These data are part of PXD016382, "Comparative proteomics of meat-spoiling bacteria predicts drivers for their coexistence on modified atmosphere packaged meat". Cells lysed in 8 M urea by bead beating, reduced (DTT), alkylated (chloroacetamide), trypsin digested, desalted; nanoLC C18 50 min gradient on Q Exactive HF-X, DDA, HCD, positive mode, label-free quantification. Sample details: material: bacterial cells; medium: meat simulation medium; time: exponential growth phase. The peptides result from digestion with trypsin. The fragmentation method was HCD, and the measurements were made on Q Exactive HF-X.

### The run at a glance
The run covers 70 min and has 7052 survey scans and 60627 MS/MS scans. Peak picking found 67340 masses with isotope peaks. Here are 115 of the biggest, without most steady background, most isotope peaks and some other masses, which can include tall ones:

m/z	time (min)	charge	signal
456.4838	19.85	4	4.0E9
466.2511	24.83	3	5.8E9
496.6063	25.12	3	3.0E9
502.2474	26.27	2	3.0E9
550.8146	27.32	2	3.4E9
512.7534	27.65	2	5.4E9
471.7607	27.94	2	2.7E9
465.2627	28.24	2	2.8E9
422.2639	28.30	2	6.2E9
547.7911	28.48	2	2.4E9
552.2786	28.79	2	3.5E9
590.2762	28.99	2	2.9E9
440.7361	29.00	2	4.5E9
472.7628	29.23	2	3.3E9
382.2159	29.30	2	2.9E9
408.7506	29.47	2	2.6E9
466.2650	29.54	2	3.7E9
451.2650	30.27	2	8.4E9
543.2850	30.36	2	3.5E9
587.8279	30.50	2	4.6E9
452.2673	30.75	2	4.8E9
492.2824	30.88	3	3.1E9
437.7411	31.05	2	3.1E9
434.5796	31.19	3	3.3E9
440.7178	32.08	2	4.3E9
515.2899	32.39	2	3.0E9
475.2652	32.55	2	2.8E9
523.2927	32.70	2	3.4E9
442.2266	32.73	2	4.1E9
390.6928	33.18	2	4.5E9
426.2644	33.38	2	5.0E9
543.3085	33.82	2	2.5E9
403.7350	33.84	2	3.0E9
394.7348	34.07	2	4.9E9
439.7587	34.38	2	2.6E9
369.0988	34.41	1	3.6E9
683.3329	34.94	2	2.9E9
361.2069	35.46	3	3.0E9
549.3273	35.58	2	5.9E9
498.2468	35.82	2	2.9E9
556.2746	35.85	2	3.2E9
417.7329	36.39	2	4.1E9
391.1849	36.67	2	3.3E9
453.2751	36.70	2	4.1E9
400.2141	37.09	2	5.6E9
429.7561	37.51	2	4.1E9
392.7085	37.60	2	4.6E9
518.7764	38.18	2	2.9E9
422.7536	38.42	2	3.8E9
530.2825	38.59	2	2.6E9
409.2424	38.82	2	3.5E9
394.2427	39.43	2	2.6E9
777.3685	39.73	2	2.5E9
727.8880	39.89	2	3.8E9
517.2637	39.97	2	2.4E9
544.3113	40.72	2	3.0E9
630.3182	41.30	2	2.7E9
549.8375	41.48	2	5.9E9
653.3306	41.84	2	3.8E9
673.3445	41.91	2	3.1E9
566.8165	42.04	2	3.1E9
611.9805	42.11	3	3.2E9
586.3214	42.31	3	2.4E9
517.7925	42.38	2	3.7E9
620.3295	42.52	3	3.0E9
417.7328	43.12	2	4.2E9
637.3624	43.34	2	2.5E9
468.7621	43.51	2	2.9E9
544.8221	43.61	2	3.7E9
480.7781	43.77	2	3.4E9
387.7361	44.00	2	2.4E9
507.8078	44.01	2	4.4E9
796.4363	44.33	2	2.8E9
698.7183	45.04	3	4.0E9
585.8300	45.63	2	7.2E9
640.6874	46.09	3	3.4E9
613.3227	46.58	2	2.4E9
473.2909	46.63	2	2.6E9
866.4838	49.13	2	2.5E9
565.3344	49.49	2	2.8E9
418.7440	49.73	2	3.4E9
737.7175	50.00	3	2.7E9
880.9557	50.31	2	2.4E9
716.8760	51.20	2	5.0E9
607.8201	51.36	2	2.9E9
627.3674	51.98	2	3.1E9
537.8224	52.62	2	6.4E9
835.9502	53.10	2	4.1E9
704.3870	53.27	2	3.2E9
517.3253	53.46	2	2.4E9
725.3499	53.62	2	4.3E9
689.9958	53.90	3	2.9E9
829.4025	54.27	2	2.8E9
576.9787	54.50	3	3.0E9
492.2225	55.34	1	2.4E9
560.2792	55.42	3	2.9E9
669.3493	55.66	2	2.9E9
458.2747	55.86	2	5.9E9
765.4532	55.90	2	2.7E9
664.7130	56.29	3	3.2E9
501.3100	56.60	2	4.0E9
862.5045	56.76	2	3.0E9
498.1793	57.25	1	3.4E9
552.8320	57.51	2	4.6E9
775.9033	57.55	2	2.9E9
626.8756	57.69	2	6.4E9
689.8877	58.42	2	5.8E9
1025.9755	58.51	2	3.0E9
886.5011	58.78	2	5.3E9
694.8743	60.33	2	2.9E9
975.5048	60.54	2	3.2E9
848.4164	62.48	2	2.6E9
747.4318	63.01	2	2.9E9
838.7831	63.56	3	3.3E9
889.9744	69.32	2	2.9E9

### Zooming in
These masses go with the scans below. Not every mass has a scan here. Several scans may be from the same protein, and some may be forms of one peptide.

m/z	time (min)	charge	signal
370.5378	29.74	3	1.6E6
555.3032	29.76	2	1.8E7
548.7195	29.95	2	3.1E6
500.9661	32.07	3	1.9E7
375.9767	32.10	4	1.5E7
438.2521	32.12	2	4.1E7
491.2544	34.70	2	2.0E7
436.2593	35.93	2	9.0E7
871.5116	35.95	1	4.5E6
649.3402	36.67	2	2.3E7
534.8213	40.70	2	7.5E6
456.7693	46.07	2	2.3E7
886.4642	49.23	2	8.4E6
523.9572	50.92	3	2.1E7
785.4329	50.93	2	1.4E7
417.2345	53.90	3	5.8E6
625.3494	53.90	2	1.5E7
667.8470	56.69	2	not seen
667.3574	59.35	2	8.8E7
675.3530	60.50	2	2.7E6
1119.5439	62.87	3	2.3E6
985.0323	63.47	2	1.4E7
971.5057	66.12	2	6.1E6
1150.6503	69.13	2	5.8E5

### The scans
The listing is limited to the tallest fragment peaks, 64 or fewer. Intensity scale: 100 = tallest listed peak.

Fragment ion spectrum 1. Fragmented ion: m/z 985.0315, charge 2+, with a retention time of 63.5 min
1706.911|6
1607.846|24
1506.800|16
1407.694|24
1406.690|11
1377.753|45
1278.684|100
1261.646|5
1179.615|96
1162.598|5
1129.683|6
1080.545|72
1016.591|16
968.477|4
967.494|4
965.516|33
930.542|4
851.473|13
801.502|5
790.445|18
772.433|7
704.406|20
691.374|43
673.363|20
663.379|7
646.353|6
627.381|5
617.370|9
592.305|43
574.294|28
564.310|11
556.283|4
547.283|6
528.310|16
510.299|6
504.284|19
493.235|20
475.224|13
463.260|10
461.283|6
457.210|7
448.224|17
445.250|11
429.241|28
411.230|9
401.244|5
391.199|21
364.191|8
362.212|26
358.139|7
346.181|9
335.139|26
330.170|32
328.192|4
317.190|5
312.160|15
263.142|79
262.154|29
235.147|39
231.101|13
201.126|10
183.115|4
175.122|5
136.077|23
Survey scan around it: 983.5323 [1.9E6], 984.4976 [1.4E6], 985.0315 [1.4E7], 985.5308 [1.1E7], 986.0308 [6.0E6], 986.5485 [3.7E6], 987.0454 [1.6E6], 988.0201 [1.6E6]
Fragment assignments:
175.12,y1
262.15,y2
391.20,y3
504.28,y4
617.37,y5
704.41,y6
851.47,y7
965.52,y8
1080.55,y9
1179.62,y10
1278.68,y11
1377.75,y12
1506.80,y13
1607.85,y14
1706.91,y15
263.14,b2
362.21,b3
463.26,b4
592.31,b5
691.37,b6
790.45,b7
1162.60,y10-17
1261.65,y11-17
445.25,b4-18
574.29,b5-18
673.36,b6-18
772.43,b7-18
235.15,a2
564.31,a5
663.38,a6
183.12,int(VT-18)
201.13,int(VT)
231.10,int(TE)
312.16,int(VTE-18)
328.19,int(EVV)
330.17,int(VTE)
346.18,int(YVT-18)
364.19,int(YVT)
429.24,int(VTEV)
461.28,int(FSLL)
493.24,int(YVTE)
136.08,immonium Y
Top hit: VYVTEVVVDNFSLLESR
Reliability: high
From: Single-stranded DNA-binding protein (ssb, A0AB35G1B4)

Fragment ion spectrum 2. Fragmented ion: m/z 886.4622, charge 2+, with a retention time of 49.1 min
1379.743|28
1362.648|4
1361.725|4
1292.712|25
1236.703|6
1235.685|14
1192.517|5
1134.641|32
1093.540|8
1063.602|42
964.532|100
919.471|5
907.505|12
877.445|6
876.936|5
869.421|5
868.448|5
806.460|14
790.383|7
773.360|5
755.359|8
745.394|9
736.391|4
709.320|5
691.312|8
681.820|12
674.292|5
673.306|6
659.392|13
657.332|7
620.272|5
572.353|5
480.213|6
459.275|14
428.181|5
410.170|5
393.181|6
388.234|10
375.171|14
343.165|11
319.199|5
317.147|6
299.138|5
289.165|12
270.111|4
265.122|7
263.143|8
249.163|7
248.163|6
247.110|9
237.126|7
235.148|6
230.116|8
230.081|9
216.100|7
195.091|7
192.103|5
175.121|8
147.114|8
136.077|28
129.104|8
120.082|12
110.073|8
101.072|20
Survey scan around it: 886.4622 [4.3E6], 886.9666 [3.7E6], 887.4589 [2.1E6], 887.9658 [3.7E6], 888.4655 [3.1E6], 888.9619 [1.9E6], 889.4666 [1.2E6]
Fragment assignments:
175.12,y1
289.17,y2
388.23,y3
459.28,y4
572.35,y5
659.39,y6
806.46,y7
907.51,y8
964.53,y9
1063.60,y10
1134.64,y11
1235.69,y12
1292.71,y13
1379.74,y14
265.12,b2
393.18,b3
480.21,b4
709.32,b7
1361.73,y14-18
745.39,y15-18^2
247.11,b2-18
375.17,b3-18
620.27,b6-18
691.31,b7-18
790.38,b8-18
237.13,a2
877.45,p-18^2
216.10,int(QS)
230.12,int(TQ)
299.14,int(TQS-18)
317.15,int(TQS)
101.07,immonium Q
120.08,immonium F
136.08,immonium Y
Top hit: YTQSGTAVGTFSLAVNR
Reliability: high
From: Single-stranded DNA-binding protein (ssb, A0AB35G1B4)

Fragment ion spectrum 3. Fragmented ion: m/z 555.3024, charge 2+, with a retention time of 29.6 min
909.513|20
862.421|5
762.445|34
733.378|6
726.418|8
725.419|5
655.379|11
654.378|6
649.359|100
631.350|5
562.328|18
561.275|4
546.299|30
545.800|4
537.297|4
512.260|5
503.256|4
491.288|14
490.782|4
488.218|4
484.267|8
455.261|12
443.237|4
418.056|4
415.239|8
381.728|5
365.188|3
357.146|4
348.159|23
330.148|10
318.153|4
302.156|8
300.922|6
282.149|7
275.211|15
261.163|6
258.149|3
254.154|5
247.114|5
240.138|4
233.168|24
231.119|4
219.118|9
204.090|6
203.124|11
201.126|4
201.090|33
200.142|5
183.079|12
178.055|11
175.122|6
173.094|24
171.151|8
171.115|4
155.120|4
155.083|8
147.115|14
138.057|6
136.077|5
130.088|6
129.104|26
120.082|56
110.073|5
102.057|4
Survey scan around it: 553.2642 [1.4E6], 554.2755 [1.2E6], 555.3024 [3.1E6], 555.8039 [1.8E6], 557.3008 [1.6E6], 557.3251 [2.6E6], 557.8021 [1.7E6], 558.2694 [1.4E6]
Fragment assignments:
147.12,y1
275.21,y2
491.29,y4
562.33,y5
649.36,y6
762.45,y7
381.73,y7^2
909.51,y8
455.26,y8^2
490.78,y9^2
201.09,b2
348.16,b3
129.10,y1-18
130.09,y1-17
631.35,y6-18
183.08,b2-18
330.15,b3-18
443.24,b4-18
102.06,a1
173.09,a2
546.30,p-18^2
201.13,int(IS)
219.12,int(AF)
233.17,int(FI-28)
240.14,int(EK-18)
258.15,int(EK)
261.16,int(FI)
120.08,immonium F
Top hit: EAFISASEKK
Reliability: high
From: PTS sugar transporter subunit IIB (C122C_0631, A0A9Q3SWD8)

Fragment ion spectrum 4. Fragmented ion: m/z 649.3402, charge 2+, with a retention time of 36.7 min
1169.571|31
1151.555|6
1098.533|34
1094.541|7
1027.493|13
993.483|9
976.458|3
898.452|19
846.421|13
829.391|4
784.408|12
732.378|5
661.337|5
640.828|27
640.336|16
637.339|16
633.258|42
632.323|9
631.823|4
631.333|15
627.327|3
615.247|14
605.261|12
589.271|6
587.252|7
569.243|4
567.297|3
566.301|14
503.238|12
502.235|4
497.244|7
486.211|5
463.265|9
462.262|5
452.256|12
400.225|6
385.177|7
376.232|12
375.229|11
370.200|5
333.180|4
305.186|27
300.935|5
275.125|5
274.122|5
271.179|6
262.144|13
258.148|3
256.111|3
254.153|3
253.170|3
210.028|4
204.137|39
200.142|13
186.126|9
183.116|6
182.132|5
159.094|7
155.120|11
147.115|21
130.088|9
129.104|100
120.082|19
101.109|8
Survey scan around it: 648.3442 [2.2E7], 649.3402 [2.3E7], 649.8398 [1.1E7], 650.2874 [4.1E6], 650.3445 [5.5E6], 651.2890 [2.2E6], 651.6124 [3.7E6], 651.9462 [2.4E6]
Fragment assignments:
147.12,y1
204.14,y2
305.19,y3
452.26,y4
566.30,y5
637.34,y6
784.41,y7
898.45,y8
1027.49,y9
1098.53,y10
1169.57,y11
200.14,b2
271.18,b3
400.23,b4
661.34,b6
732.38,b7
846.42,b8
993.48,b9
497.24,b9^2
1094.54,b10
1151.56,b11
129.10,y1-18
130.09,y1-17
186.13,y2-18
182.13,b2-18
183.12,b2-17
253.17,b3-18
254.15,b3-17
829.39,b8-17
976.46,b9-17
101.11,a1
640.34,p-18^2
640.83,p-17^2
120.08,immonium F
Top hit: KAAENFANFTGK
Reliability: high
From: Single-stranded DNA-binding protein (ssb, A0AB35G1B4)

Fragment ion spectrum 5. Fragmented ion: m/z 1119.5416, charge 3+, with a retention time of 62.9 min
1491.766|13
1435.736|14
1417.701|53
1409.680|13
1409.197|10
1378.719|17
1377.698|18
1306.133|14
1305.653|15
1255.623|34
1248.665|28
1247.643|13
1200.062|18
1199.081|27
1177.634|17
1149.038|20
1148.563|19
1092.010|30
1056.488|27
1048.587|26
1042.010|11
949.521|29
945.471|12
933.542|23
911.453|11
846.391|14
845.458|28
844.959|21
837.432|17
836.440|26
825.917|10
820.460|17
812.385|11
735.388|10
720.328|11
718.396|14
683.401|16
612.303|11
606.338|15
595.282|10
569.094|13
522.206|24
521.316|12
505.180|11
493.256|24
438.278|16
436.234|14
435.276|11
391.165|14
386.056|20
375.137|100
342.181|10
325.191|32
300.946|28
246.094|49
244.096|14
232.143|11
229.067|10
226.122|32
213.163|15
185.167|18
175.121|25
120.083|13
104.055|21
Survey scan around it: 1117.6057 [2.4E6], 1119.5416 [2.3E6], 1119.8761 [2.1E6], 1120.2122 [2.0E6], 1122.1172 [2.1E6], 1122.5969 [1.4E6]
Fragment assignments:
175.12,y1
435.28,y3
683.40,y5
820.46,y6
933.54,y7
1378.72,y11
1435.74,y12
825.92,y15^2
1056.49,y20^2
1092.01,y21^2
1148.56,y22^2
1199.08,y23^2
1255.62,y24^2
1417.70,y27^2
246.09,b2
375.14,b3
522.21,b4
846.39,b7
1409.20,y27-17^2
229.07,b2-17
505.18,b4-17
185.17,int(VL-28)
213.16,int(VL)
226.12,int(PQ)
244.10,int(NE)
325.19,int(PQV)
391.17,int(NEF)
438.28,int(PQVL)
104.06,immonium M
120.08,immonium F
Top hit: MNEFPQVLTIAGSDSDGSAGMQADLHTFFIR via the M+1 peak
Reliability: high
From: Hydroxymethylpyrimidine/phosphomethylpyrimidine kinase (thiD, A0AB35G109)

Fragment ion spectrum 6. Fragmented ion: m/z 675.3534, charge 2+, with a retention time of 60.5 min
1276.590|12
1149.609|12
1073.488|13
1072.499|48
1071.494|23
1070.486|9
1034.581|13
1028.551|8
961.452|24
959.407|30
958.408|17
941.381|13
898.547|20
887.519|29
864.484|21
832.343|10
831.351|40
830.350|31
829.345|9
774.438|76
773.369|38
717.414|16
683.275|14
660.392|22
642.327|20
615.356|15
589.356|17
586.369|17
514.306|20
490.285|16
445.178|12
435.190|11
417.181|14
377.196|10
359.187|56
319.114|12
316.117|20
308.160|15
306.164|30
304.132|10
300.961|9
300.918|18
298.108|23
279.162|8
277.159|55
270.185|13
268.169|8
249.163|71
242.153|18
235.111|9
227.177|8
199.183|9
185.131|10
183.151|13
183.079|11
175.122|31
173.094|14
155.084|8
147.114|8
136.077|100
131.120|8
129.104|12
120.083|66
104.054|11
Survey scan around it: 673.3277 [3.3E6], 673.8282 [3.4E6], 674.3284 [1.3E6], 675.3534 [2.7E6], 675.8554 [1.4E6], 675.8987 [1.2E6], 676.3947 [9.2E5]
Fragment assignments:
175.12,y1
377.20,y2
490.29,y3
589.36,y4
660.39,y5
774.44,y6
887.52,y7
1034.58,y8
1149.61,y9
316.12,b3
359.19,y2-18
183.08,b2-18
298.11,b3-18
445.18,b4-18
173.09,a2
120.08,immonium F
Top hit: EADFINAVIW[Oxidation]R
Reliability: fairly high
From: Single-stranded DNA-binding protein (ssb, A0AB35G1B4)

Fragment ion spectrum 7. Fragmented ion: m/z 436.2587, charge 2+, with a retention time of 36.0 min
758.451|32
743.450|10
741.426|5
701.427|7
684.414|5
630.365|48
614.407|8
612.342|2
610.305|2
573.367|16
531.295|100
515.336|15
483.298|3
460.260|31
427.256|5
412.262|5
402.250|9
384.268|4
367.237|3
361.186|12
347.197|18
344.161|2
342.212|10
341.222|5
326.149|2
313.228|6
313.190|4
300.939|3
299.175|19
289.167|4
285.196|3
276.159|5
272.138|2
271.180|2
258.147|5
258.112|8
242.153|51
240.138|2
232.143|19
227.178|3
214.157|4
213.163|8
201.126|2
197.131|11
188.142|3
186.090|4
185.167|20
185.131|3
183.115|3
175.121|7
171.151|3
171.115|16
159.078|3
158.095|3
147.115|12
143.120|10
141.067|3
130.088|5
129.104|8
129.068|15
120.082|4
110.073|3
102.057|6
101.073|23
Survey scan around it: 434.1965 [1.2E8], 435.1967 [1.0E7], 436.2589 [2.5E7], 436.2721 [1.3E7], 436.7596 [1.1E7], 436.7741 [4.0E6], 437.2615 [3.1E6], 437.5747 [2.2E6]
Fragment assignments:
175.12,y1
232.14,y2
361.19,y3
460.26,y4
531.30,y5
630.37,y6
743.45,y7
129.07,b2
242.15,b3
341.22,b4
412.26,b5
158.10,y1-17
344.16,y3-17
101.07,a2
214.16,a3
313.23,a4
384.27,a5
427.26,p-18^2
185.13,int(AL)
185.17,int(LV-28)
213.16,int(LV)
102.06,immonium E
Top hit: GALVAVEGR
Reliability: high
From: Single-stranded DNA-binding protein (ssb, A0AB35G1B4)
Apparently also in the isolation window: LGQIIAEK [z=2] - y1 147.12, b2 171.12, y2 276.16, b3 299.18, y3 347.20, y5 573.37, y6 701.43, y7 758.45

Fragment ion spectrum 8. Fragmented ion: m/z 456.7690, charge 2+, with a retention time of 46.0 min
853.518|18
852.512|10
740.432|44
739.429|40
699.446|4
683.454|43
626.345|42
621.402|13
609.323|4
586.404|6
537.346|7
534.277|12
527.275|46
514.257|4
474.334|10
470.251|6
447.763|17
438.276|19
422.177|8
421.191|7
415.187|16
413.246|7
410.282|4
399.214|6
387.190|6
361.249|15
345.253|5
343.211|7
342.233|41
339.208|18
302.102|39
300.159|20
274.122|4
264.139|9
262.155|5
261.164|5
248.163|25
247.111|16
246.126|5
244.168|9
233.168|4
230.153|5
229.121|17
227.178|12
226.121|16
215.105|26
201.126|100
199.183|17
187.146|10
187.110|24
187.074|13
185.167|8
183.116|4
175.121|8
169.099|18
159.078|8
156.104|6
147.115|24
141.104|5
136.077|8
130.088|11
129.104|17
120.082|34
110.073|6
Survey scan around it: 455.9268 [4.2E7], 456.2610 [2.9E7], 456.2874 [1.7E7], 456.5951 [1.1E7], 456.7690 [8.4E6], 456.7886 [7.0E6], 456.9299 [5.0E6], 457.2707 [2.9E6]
Fragment assignments:
147.12,y1
248.16,y2
361.25,y3
474.33,y4
621.40,y5
129.10,y1-18
130.09,y1-17
230.15,y2-18
274.12,b2-18
421.19,b3-18
422.18,b3-17
534.28,b4-18
264.14,a2
447.76,p-18^2
120.08,immonium F
136.08,immonium Y
Top hit: QYFLITK
Reliability: high
From: PTS sugar transporter subunit IIB (C122C_0631, A0A9Q3SWD8)
Apparently also in the isolation window: VDADLIIVGAHSR [z=3] - y1 175.12, b2 215.11, y2 262.16, y3 399.21, y4 470.25, b5 514.26, y5 527.28, y6 626.35, y7 739.43, b7 740.43, y8 852.51

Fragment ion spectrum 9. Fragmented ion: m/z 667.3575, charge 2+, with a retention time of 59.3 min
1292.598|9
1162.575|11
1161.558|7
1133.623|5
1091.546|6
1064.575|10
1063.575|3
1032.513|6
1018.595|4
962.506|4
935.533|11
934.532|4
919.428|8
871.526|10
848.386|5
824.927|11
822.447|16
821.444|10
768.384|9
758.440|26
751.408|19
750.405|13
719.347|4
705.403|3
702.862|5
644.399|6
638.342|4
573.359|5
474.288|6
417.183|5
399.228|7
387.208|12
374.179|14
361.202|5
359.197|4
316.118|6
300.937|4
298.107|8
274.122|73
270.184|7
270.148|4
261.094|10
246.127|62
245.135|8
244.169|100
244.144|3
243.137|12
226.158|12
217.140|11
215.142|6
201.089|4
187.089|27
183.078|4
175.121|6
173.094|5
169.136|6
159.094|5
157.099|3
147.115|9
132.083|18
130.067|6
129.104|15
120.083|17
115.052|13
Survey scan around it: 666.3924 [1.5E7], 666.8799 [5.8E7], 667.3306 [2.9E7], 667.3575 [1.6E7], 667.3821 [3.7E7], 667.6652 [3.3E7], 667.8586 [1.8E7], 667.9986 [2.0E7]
Relative to scan 6, this peptide measures about 15.99 Da lighter. The peaks in common include that scan's b3 and y1. Shifted by that mass: that scan's y2 to 361.20, y3 to 474.29, y4 to 573.36, y5 to 644.40, y6 to 758.44.
Fragment assignments:
175.12,y1
361.20,y2
474.29,y3
573.36,y4
644.40,y5
758.44,y6
871.53,y7
1018.60,y8
1133.62,y9
201.09,b2
316.12,b3
183.08,b2-18
298.11,b3-18
173.09,a2
120.08,immonium F
159.09,immonium W
Top hit: EADFINAVIWR
Reliability: high
From: Single-stranded DNA-binding protein (ssb, A0AB35G1B4)

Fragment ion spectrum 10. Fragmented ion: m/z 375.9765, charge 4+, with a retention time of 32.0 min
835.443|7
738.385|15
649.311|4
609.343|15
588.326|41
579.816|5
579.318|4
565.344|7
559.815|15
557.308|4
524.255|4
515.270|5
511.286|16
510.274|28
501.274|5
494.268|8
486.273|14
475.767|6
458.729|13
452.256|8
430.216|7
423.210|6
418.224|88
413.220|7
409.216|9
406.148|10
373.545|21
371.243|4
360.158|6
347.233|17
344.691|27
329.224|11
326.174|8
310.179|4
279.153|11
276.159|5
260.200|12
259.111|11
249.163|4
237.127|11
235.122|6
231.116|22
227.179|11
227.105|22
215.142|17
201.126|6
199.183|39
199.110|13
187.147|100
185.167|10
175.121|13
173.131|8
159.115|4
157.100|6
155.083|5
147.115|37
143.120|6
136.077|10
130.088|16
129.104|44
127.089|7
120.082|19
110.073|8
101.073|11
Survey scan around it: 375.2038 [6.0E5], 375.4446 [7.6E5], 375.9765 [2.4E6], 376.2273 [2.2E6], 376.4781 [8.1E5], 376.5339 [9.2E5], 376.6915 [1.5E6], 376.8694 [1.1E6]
Fragment assignments:
147.12,y1
260.20,y2
475.77,y8^2
511.29,y9^2
559.82,y10^2
373.55,y10^3
588.33,y11^2
227.18,b2
129.10,y1-18
130.09,y1-17
579.32,y11-18^2
579.82,y11-17^2
199.18,a2
110.07,immonium H
Top hit: IIVGPANDRPHAIK
Reliability: high
From: PTS sugar transporter subunit IIB (C122C_0631, A0A9Q3SWD8)

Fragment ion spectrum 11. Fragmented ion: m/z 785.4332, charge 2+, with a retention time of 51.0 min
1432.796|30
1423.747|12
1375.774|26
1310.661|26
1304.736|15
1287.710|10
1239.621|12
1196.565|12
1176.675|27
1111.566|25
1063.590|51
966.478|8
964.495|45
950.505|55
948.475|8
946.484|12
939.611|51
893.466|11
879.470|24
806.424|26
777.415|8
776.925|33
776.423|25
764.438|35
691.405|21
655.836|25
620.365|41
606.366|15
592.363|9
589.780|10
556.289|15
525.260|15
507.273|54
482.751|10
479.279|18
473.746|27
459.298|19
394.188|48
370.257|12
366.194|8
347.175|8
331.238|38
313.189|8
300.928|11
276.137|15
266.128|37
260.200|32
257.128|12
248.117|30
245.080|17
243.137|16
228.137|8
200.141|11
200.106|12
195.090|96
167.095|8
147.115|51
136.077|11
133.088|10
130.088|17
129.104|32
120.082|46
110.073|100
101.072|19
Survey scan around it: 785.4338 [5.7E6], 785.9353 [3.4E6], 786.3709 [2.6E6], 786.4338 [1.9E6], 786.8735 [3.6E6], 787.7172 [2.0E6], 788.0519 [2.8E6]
Fragment assignments:
147.12,y1
260.20,y2
331.24,y3
459.30,y4
606.37,y5
764.44,y7
879.47,y8
950.51,y9
1063.59,y10
1176.68,y11
1304.74,y12
1375.77,y13
1432.80,y14
195.09,b2
266.13,b3
394.19,b4
507.27,b5
620.37,b6
806.42,b8
893.47,b9
964.50,b10
482.75,b10^2
1111.57,b11
556.29,b11^2
1239.62,b12
1310.66,b13
655.84,b13^2
1423.75,b14
129.10,y1-18
130.09,y1-17
1287.71,y12-17
248.12,b3-18
946.48,b10-18
473.75,b10-18^2
167.10,a2
366.19,a4
479.28,a5
592.36,a6
776.42,p-18^2
776.93,p-17^2
200.11,int(AQ)
257.13,int(GAQ)
276.14,int(FQ)
313.19,int(AQL)
347.18,int(AFQ)
101.07,immonium Q
110.07,immonium H
120.08,immonium F
Top hit: HGAQLLADSAFQALK
Reliability: high
From: Hydroxymethylpyrimidine/phosphomethylpyrimidine kinase (thiD, A0AB35G109)

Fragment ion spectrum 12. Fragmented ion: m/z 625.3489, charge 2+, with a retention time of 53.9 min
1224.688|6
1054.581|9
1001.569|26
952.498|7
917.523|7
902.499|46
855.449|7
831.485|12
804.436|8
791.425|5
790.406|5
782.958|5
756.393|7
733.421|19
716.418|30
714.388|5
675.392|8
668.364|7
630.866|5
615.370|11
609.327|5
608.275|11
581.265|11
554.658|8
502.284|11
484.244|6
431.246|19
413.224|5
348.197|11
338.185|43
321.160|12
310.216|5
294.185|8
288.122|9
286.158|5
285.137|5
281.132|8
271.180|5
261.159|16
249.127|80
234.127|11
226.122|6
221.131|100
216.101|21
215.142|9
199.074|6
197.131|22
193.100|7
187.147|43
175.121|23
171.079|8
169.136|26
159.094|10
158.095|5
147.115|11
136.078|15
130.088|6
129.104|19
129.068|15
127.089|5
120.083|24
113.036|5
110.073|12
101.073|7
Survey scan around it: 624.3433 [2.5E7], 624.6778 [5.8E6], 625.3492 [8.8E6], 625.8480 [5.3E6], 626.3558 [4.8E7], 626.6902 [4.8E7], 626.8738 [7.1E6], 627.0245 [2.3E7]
Fragment assignments:
147.12,y1
294.19,y2
431.25,y3
502.28,y4
615.37,y5
716.42,y6
902.50,y7
1001.57,y8
249.13,b2
348.20,b3
129.10,y1-18
130.09,y1-17
221.13,a2
187.15,int(TL-28)
197.13,int(TL-18)
215.14,int(TL)
285.14,int(HF)
286.16,int(VW)
110.07,immonium H
120.08,immonium F
159.09,immonium W
Top hit: TFVWTLAHFK
Reliability: high
From: PTS sugar transporter subunit IIB (C122C_0631, A0A9Q3SWD8)

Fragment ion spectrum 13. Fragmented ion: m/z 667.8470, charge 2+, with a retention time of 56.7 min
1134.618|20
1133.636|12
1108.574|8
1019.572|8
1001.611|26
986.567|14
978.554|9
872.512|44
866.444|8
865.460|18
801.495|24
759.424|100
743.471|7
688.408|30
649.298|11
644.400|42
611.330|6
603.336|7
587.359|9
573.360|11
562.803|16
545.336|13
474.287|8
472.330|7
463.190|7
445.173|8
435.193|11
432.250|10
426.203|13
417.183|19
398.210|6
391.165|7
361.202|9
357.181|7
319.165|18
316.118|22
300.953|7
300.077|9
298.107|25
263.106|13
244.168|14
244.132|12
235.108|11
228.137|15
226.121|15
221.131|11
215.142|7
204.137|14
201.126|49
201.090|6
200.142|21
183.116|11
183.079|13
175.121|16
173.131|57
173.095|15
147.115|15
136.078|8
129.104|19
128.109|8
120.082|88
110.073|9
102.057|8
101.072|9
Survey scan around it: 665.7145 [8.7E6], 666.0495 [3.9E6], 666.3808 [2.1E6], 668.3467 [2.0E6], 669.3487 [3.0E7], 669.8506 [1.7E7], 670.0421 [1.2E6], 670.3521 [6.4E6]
Compared with scan 9, the neutral mass is about 0.98 Da heavier. Recurring here: that scan's b2, b3, y1, y2, y3, y4 and y5. Shifted by that mass: scan 9's y6 to 759.42, y7 to 872.51, y8 to 1019.57, y9 to 1134.62.
Fragment assignments:
175.12,y1
361.20,y2
474.29,y3
573.36,y4
644.40,y5
759.42,y6
872.51,y7
1019.57,y8
1134.62,y9
603.34,y10^2
201.09,b2
316.12,b3
463.19,b4
183.08,b2-18
298.11,b3-18
445.17,b4-18
102.06,a1
173.10,a2
435.19,a4
120.08,immonium F
Top hit: EADFIN[Deamidated]AVIWR
Reliability: high
From: Single-stranded DNA-binding protein (ssb, A0AB35G1B4)

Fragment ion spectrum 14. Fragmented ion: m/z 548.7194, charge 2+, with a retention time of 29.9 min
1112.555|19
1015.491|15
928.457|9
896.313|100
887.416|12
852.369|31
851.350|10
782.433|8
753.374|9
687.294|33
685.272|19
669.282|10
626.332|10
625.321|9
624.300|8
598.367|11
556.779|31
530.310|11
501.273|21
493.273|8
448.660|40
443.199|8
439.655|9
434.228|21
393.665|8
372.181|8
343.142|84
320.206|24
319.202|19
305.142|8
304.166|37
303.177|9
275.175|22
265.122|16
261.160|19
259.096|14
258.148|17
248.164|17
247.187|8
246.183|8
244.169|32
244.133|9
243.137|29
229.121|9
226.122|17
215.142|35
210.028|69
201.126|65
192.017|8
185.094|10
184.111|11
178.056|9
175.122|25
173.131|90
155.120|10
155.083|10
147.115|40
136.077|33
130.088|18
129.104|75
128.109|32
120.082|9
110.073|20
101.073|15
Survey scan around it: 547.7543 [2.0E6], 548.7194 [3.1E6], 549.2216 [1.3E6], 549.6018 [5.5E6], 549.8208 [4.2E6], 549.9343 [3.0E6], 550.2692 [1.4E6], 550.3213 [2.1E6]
Fragment assignments: no ion series assigned
Top hit: no reliable match

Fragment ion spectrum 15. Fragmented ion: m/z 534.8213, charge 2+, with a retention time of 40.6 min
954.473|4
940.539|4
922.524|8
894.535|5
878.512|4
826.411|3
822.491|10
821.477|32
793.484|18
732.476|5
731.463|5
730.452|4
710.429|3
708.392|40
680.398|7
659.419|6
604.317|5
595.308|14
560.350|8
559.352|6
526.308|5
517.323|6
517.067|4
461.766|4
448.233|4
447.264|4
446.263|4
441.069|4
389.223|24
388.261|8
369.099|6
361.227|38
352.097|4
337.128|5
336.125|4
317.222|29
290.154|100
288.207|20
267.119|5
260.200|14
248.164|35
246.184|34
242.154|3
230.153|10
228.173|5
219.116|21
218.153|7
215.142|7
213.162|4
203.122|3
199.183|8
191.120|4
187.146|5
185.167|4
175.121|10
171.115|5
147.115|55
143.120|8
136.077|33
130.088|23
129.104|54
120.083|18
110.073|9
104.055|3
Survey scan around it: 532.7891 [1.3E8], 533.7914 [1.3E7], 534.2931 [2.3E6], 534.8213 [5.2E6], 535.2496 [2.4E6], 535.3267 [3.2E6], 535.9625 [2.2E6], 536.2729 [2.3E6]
Fragment assignments:
147.12,y1
248.16,y2
448.23,b3
595.31,b4
708.39,b5
821.48,b6
922.52,b7
461.77,b7^2
129.10,y1-18
130.09,y1-17
230.15,y2-18
680.40,a5
793.48,a6
894.54,a7
526.31,p-17^2
120.08,immonium F
136.08,immonium Y
Top hit: RQYFLITK
Reliability: fairly high
From: PTS sugar transporter subunit IIB (C122C_0631, A0A9Q3SWD8)

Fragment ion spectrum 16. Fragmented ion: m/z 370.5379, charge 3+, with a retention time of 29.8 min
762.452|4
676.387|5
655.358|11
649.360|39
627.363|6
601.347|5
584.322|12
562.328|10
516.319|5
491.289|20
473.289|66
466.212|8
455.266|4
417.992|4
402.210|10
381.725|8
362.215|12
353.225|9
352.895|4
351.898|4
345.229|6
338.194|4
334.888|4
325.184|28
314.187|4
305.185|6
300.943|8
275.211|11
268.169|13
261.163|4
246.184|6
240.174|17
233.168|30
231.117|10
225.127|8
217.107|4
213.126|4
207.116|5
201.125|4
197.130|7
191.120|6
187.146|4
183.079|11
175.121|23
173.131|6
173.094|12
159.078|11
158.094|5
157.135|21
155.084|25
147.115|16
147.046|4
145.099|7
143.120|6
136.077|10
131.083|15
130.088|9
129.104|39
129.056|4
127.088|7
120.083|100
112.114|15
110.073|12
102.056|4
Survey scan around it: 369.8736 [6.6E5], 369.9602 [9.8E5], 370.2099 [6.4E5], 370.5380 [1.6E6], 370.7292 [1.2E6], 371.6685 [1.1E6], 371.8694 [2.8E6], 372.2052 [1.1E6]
Same neutral mass as scan 3, in a different charge state and at about the same time. The peaks in common include that scan's y1, y2, y4, y5, y6, y7, y7^2 and y8^2.
Fragment assignments:
147.12,y1
275.21,y2
491.29,y4
562.33,y5
649.36,y6
325.18,y6^2
762.45,y7
381.73,y7^2
455.27,y8^2
129.10,y1-18
130.09,y1-17
183.08,b2-18
102.06,a1
173.09,a2
120.08,immonium F
Top hit: EAFISASEKK
Reliability: high
From: PTS sugar transporter subunit IIB (C122C_0631, A0A9Q3SWD8)

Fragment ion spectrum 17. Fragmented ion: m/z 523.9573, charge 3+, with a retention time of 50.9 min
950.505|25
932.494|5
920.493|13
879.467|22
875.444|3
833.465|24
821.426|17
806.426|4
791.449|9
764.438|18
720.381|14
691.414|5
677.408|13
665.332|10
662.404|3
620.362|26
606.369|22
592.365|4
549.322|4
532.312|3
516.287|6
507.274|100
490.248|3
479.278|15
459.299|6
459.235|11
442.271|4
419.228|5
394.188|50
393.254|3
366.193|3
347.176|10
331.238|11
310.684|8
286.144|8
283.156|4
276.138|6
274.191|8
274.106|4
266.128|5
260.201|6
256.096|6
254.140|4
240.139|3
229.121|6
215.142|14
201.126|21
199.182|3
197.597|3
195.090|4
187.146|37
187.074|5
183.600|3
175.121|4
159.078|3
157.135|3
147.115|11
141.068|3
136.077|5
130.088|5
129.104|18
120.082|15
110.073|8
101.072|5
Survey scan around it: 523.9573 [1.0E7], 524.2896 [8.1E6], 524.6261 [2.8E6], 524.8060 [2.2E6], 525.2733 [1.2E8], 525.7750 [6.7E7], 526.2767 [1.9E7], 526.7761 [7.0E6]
Same neutral mass as scan 11, at another charge and at about the same time. The peaks in common include that scan's y1, y2, y3, y4, y5, y7, y8 and y9.
Fragment assignments:
147.12,y1
260.20,y2
331.24,y3
459.30,y4
606.37,y5
677.41,y6
764.44,y7
879.47,y8
950.51,y9
195.09,b2
266.13,b3
394.19,b4
197.60,b4^2
507.27,b5
254.14,b5^2
620.36,b6
310.68,b6^2
806.43,b8
129.10,y1-18
130.09,y1-17
442.27,y4-17
932.49,y9-18
490.25,b5-17
875.44,b9-18
366.19,a4
479.28,a5
592.37,a6
141.07,int(SA-18)
159.08,int(SA)
187.07,int(AD)
256.10,int(ADS-18)
274.11,int(ADS)
276.14,int(FQ)
347.18,int(AFQ)
101.07,immonium Q
110.07,immonium H
120.08,immonium F
Top hit: HGAQLLADSAFQALK
Reliability: high
From: Hydroxymethylpyrimidine/phosphomethylpyrimidine kinase (thiD, A0AB35G109)
Apparently also in the isolation window: TILGMISNAK [z=2] - b2 215.14, y4 419.23, b5 516.29, y5 532.31, y7 720.38, y8 833.47

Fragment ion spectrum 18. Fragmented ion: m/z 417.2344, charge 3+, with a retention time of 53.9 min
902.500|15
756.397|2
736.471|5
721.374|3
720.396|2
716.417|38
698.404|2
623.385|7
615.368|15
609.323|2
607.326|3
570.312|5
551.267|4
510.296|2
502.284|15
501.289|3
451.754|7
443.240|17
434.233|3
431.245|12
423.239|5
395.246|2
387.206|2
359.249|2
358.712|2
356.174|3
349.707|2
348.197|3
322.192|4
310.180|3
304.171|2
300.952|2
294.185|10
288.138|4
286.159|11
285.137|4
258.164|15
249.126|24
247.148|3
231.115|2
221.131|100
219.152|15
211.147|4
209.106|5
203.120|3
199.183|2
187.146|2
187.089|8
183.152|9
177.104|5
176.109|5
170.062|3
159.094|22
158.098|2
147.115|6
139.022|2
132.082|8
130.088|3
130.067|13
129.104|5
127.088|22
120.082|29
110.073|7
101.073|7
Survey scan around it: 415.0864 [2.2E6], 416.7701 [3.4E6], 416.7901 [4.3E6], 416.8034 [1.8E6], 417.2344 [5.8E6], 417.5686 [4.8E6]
The same neutral mass as scan 12, in a different charge state and at about the same time. Recurring here: that scan's b3, y1, y2, y3, y4, y5, y6 and y7.
Fragment assignments:
147.12,y1
294.19,y2
431.25,y3
502.28,y4
615.37,y5
716.42,y6
358.71,y6^2
902.50,y7
451.75,y7^2
501.29,y8^2
249.13,b2
348.20,b3
129.10,y1-18
130.09,y1-17
698.40,y6-18
349.71,y6-18^2
443.24,y7-17^2
231.12,b2-18
221.13,a2
209.11,int(AH)
219.15,int(FV-28)
247.15,int(FV)
258.16,int(VW-28)
285.14,int(HF)
286.16,int(VW)
288.14,int(WT)
322.19,int(LAH)
356.17,int(AHF)
387.21,int(VWT)
423.24,int(TLAH)
110.07,immonium H
120.08,immonium F
159.09,immonium W
Top hit: TFVWTLAHFK
Reliability: high
From: PTS sugar transporter subunit IIB (C122C_0631, A0A9Q3SWD8)

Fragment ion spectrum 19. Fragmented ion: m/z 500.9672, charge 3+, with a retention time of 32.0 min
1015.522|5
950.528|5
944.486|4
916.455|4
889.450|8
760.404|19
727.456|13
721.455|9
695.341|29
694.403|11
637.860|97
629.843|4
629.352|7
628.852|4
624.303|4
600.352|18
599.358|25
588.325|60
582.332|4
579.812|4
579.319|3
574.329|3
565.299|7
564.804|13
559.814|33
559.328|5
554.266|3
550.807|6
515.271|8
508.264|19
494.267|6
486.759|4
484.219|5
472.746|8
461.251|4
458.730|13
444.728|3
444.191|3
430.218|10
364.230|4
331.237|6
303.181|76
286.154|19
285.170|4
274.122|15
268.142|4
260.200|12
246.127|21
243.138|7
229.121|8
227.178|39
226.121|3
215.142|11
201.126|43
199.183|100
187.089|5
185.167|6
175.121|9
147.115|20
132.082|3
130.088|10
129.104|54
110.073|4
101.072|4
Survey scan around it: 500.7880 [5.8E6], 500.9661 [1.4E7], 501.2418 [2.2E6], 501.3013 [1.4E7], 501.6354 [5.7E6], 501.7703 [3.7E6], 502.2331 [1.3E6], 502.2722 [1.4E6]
Same neutral mass as scan 10, in a different charge state and at about the same time. Shared peaks include scan 10's b2, y1, y2, y10^2 and y11^2.
Fragment assignments:
147.12,y1
260.20,y2
331.24,y3
721.46,y6
950.53,y8
559.81,y10^2
588.33,y11^2
637.86,y12^2
694.40,y13^2
227.18,b2
129.10,y1-18
130.09,y1-17
550.81,y10-18^2
579.32,y11-18^2
579.81,y11-17^2
628.85,y12-18^2
629.35,y12-17^2
199.18,a2
226.12,int(GPA)
110.07,immonium H
Top hit: IIVGPANDRPHAIK
Reliability: high
From: PTS sugar transporter subunit IIB (C122C_0631, A0A9Q3SWD8)

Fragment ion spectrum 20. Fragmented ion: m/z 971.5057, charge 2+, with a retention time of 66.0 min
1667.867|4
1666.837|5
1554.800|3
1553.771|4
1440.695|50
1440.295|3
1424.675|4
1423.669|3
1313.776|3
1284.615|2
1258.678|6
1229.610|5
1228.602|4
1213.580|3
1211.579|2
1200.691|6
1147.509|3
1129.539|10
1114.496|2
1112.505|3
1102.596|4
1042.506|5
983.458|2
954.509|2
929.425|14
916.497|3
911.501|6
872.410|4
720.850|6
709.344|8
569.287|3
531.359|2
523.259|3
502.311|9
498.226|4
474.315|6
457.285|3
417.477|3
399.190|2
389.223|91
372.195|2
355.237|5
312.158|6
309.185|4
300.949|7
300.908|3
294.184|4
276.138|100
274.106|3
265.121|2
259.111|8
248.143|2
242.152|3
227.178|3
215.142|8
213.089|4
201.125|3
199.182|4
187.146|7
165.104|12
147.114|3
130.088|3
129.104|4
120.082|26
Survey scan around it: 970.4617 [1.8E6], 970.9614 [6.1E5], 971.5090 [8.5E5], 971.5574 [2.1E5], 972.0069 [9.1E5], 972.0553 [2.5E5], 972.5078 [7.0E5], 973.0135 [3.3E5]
Fragment assignments:
147.11,y1
294.18,y2
523.26,y4
709.34,y5
872.41,y6
929.43,y7
1042.51,y8
1129.54,y9
1228.60,y10
1440.70,y12
720.85,y12^2
1553.77,y13
1666.84,y14
276.14,b2
389.22,b3
502.31,b4
129.10,y1-18
130.09,y1-17
1112.51,y9-17
1211.58,y10-17
1423.67,y12-17
259.11,b2-17
372.20,b3-17
248.14,a2
474.32,a4
199.18,int(LL-28)
201.13,int(SI)
213.09,int(PD)
227.18,int(LL)
242.15,int(QL)
312.16,int(PDV)
355.24,int(QLL)
399.19,int(PDVS)
120.08,immonium F
1229.61,y10 13C
1424.68,y12-17 13C
Top hit: FQLLPDVSIGYWNDFK
Reliability: high
From: PTS sugar transporter subunit IIB (C122C_0631, A0A9Q3SWD8)

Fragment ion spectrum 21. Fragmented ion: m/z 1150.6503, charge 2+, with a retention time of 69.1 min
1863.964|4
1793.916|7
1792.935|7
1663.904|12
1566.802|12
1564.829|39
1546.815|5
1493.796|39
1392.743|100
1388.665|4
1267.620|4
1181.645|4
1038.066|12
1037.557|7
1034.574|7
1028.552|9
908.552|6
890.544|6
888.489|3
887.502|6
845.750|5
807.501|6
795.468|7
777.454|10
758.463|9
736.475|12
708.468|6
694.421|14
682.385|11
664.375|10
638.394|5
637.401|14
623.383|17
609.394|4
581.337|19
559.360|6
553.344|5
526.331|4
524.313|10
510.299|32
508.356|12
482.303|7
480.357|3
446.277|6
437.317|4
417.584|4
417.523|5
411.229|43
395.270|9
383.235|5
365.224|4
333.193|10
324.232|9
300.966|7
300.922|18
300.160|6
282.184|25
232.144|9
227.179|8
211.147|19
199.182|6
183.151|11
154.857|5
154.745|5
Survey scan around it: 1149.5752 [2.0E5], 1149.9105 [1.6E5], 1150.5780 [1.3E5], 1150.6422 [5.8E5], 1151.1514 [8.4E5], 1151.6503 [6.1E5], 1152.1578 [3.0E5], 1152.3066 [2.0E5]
Fragment assignments:
232.14,y2
333.19,y3
446.28,y4
559.36,y5
758.46,y7
887.50,y8
1034.57,y9
1181.65,y10
1392.74,y12
1493.80,y13
1564.83,y14
1663.90,y15
1792.94,y16
1863.96,y17
1037.56,y19^2
227.18,b2
324.23,b3
437.32,b4
508.36,b5
637.40,b6
736.48,b7
807.50,b8
908.55,b9
1546.82,y14-18
1028.55,y19-18^2
890.54,b9-18
199.18,a2
480.36,a5
183.15,int(LP-28)
211.15,int(LP)
282.18,int(PLA)
300.16,int(AEV)
395.27,int(LPLA)
411.23,int(PLAE)
510.30,int(PLAEV)
581.34,int(PLAEVA)
1038.07,y19^2 13C
Top hit: LLPLAEVATPNFFEAQLLTGR
Reliability: high
From: Hydroxymethylpyrimidine/phosphomethylpyrimidine kinase (thiD, A0AB35G109)

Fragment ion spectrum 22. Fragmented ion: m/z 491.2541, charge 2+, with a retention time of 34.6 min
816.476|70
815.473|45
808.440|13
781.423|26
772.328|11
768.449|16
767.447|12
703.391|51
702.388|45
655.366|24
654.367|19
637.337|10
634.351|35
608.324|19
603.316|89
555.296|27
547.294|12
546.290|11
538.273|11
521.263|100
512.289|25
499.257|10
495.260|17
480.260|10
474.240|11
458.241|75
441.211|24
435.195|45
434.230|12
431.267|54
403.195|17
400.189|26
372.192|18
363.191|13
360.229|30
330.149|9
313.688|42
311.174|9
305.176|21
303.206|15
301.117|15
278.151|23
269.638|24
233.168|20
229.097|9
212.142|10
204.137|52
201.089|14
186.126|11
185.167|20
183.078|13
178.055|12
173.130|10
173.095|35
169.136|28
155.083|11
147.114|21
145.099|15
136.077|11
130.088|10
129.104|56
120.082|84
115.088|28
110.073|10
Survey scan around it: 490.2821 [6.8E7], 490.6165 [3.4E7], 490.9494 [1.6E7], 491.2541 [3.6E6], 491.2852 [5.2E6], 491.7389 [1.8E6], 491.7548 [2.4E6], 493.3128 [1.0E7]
Relative to scan 3, the neutral mass is about 128.10 Da lighter. Recurring here: scan 3's b2 and y1. Moved by the same mass: scan 3's y4 to 363.19 (y3 here), y5 to 434.23 (y4 here), y6 to 521.26 (y5 here), y7 to 634.35 (y6 here), y8 to 781.42 (y7 here).
Fragment assignments:
147.11,y1
363.19,y3
434.23,y4
521.26,y5
634.35,y6
781.42,y7
201.09,b2
129.10,y1-18
130.09,y1-17
183.08,b2-18
330.15,b3-18
173.10,a2
120.08,immonium F
Top hit: EAFISASEK
Reliability: high
From: PTS sugar transporter subunit IIB (C122C_0631, A0A9Q3SWD8)
Apparently also in the isolation window: TKNNPVLVGDAGVGK [z=3] - y2 204.14, y3 303.21, y4 360.23, y5 431.27, b4 458.24, b5 555.30, y7 603.32, b6 654.37, y8 702.39, b7 767.45, y9 815.47

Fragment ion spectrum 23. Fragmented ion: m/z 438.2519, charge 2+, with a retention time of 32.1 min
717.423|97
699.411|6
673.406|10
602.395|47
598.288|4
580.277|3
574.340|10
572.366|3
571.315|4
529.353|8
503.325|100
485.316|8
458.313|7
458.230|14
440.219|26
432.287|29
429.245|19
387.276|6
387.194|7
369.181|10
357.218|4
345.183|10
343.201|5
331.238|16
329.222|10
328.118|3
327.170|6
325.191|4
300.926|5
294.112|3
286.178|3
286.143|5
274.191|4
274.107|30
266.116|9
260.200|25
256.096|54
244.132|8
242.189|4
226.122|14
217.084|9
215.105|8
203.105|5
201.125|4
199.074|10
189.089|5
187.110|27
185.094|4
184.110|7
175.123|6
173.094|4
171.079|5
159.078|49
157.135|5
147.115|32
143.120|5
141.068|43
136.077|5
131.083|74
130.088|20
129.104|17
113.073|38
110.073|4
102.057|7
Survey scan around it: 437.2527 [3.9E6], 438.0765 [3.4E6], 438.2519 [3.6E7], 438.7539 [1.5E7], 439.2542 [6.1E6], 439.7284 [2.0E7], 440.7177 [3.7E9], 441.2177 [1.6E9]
Fragment assignments:
147.12,y1
260.20,y2
331.24,y3
432.29,y4
503.33,y5
602.40,y6
717.42,y7
159.08,b2
274.11,b3
129.10,y1-18
130.09,y1-17
242.19,y2-18
485.32,y5-18
699.41,y7-18
141.07,b2-18
256.10,b3-18
598.29,b7-18
131.08,a2
429.25,p-18^2
173.09,int(AT)
187.11,int(DV-28)
189.09,int(TD-28)
199.07,int(TD-18)
215.11,int(DV)
217.08,int(TD)
226.12,int(ATA-18)
244.13,int(ATA)
286.14,int(DVA)
286.18,int(TAI)
343.20,int(VATA)
357.22,int(ATAI)
387.19,int(TDVA)
Top hit: GTDVATAIK
Reliability: high
From: Hydroxymethylpyrimidine/phosphomethylpyrimidine kinase (thiD, A0AB35G109)

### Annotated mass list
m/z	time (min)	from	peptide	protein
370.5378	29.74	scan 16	EAFISASEKK	PTS sugar transporter subunit IIB (A0A9Q3SWD8)
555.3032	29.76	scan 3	EAFISASEKK	PTS sugar transporter subunit IIB (A0A9Q3SWD8)
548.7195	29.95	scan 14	no label	-
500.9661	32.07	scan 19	IIVGPANDRPHAIK	PTS sugar transporter subunit IIB (A0A9Q3SWD8)
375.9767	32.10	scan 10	IIVGPANDRPHAIK	PTS sugar transporter subunit IIB (A0A9Q3SWD8)
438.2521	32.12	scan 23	GTDVATAIK	thiD
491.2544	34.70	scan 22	EAFISASEK	PTS sugar transporter subunit IIB (A0A9Q3SWD8)
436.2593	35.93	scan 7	GALVAVEGR	ssb
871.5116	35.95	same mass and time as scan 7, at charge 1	GALVAVEGR	ssb
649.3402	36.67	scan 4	KAAENFANFTGK	ssb
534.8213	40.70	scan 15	RQYFLITK	PTS sugar transporter subunit IIB (A0A9Q3SWD8)
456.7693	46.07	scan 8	QYFLITK	PTS sugar transporter subunit IIB (A0A9Q3SWD8)
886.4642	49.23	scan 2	YTQSGTAVGTFSLAVNR	ssb
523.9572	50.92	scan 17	HGAQLLADSAFQALK	thiD
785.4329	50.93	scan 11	HGAQLLADSAFQALK	thiD
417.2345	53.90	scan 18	TFVWTLAHFK	PTS sugar transporter subunit IIB (A0A9Q3SWD8)
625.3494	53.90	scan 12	TFVWTLAHFK	PTS sugar transporter subunit IIB (A0A9Q3SWD8)
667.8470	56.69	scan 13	EADFIN[Deamidated]AVIWR	ssb
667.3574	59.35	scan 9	EADFINAVIWR	ssb
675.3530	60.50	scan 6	EADFINAVIW[Oxidation]R	ssb
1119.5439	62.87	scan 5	MNEFPQVLTIAGSDSDGSAGMQADLHTFFIR via the M+1 peak	thiD
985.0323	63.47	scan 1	VYVTEVVVDNFSLLESR	ssb
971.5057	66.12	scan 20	FQLLPDVSIGYWNDFK	PTS sugar transporter subunit IIB (A0A9Q3SWD8)
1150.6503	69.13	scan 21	LLPLAEVATPNFFEAQLLTGR	thiD

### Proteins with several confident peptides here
- Scans 1, 2, 4, 6, 7, 9 and 13: 5 peptides of Single-stranded DNA-binding protein (ssb, A0AB35G1B4). These scans cover residues 19-35, 45-76 and 90-106 of its 180 residues.
- Scans 3, 8, 10, 12, 15, 16, 18, 19, 20 and 22: 7 peptides of PTS sugar transporter subunit IIB (C122C_0631, A0A9Q3SWD8). These scans cover residues 45-64, 75-82, 104-117 and 144-159 of its 164 residues.
- Scans 5, 11, 17, 21 and 23: 4 peptides of Hydroxymethylpyrimidine/phosphomethylpyrimidine kinase (thiD, A0AB35G109). These scans cover residues 1-31, 113-127, 130-150 and 229-237 of its 268 residues.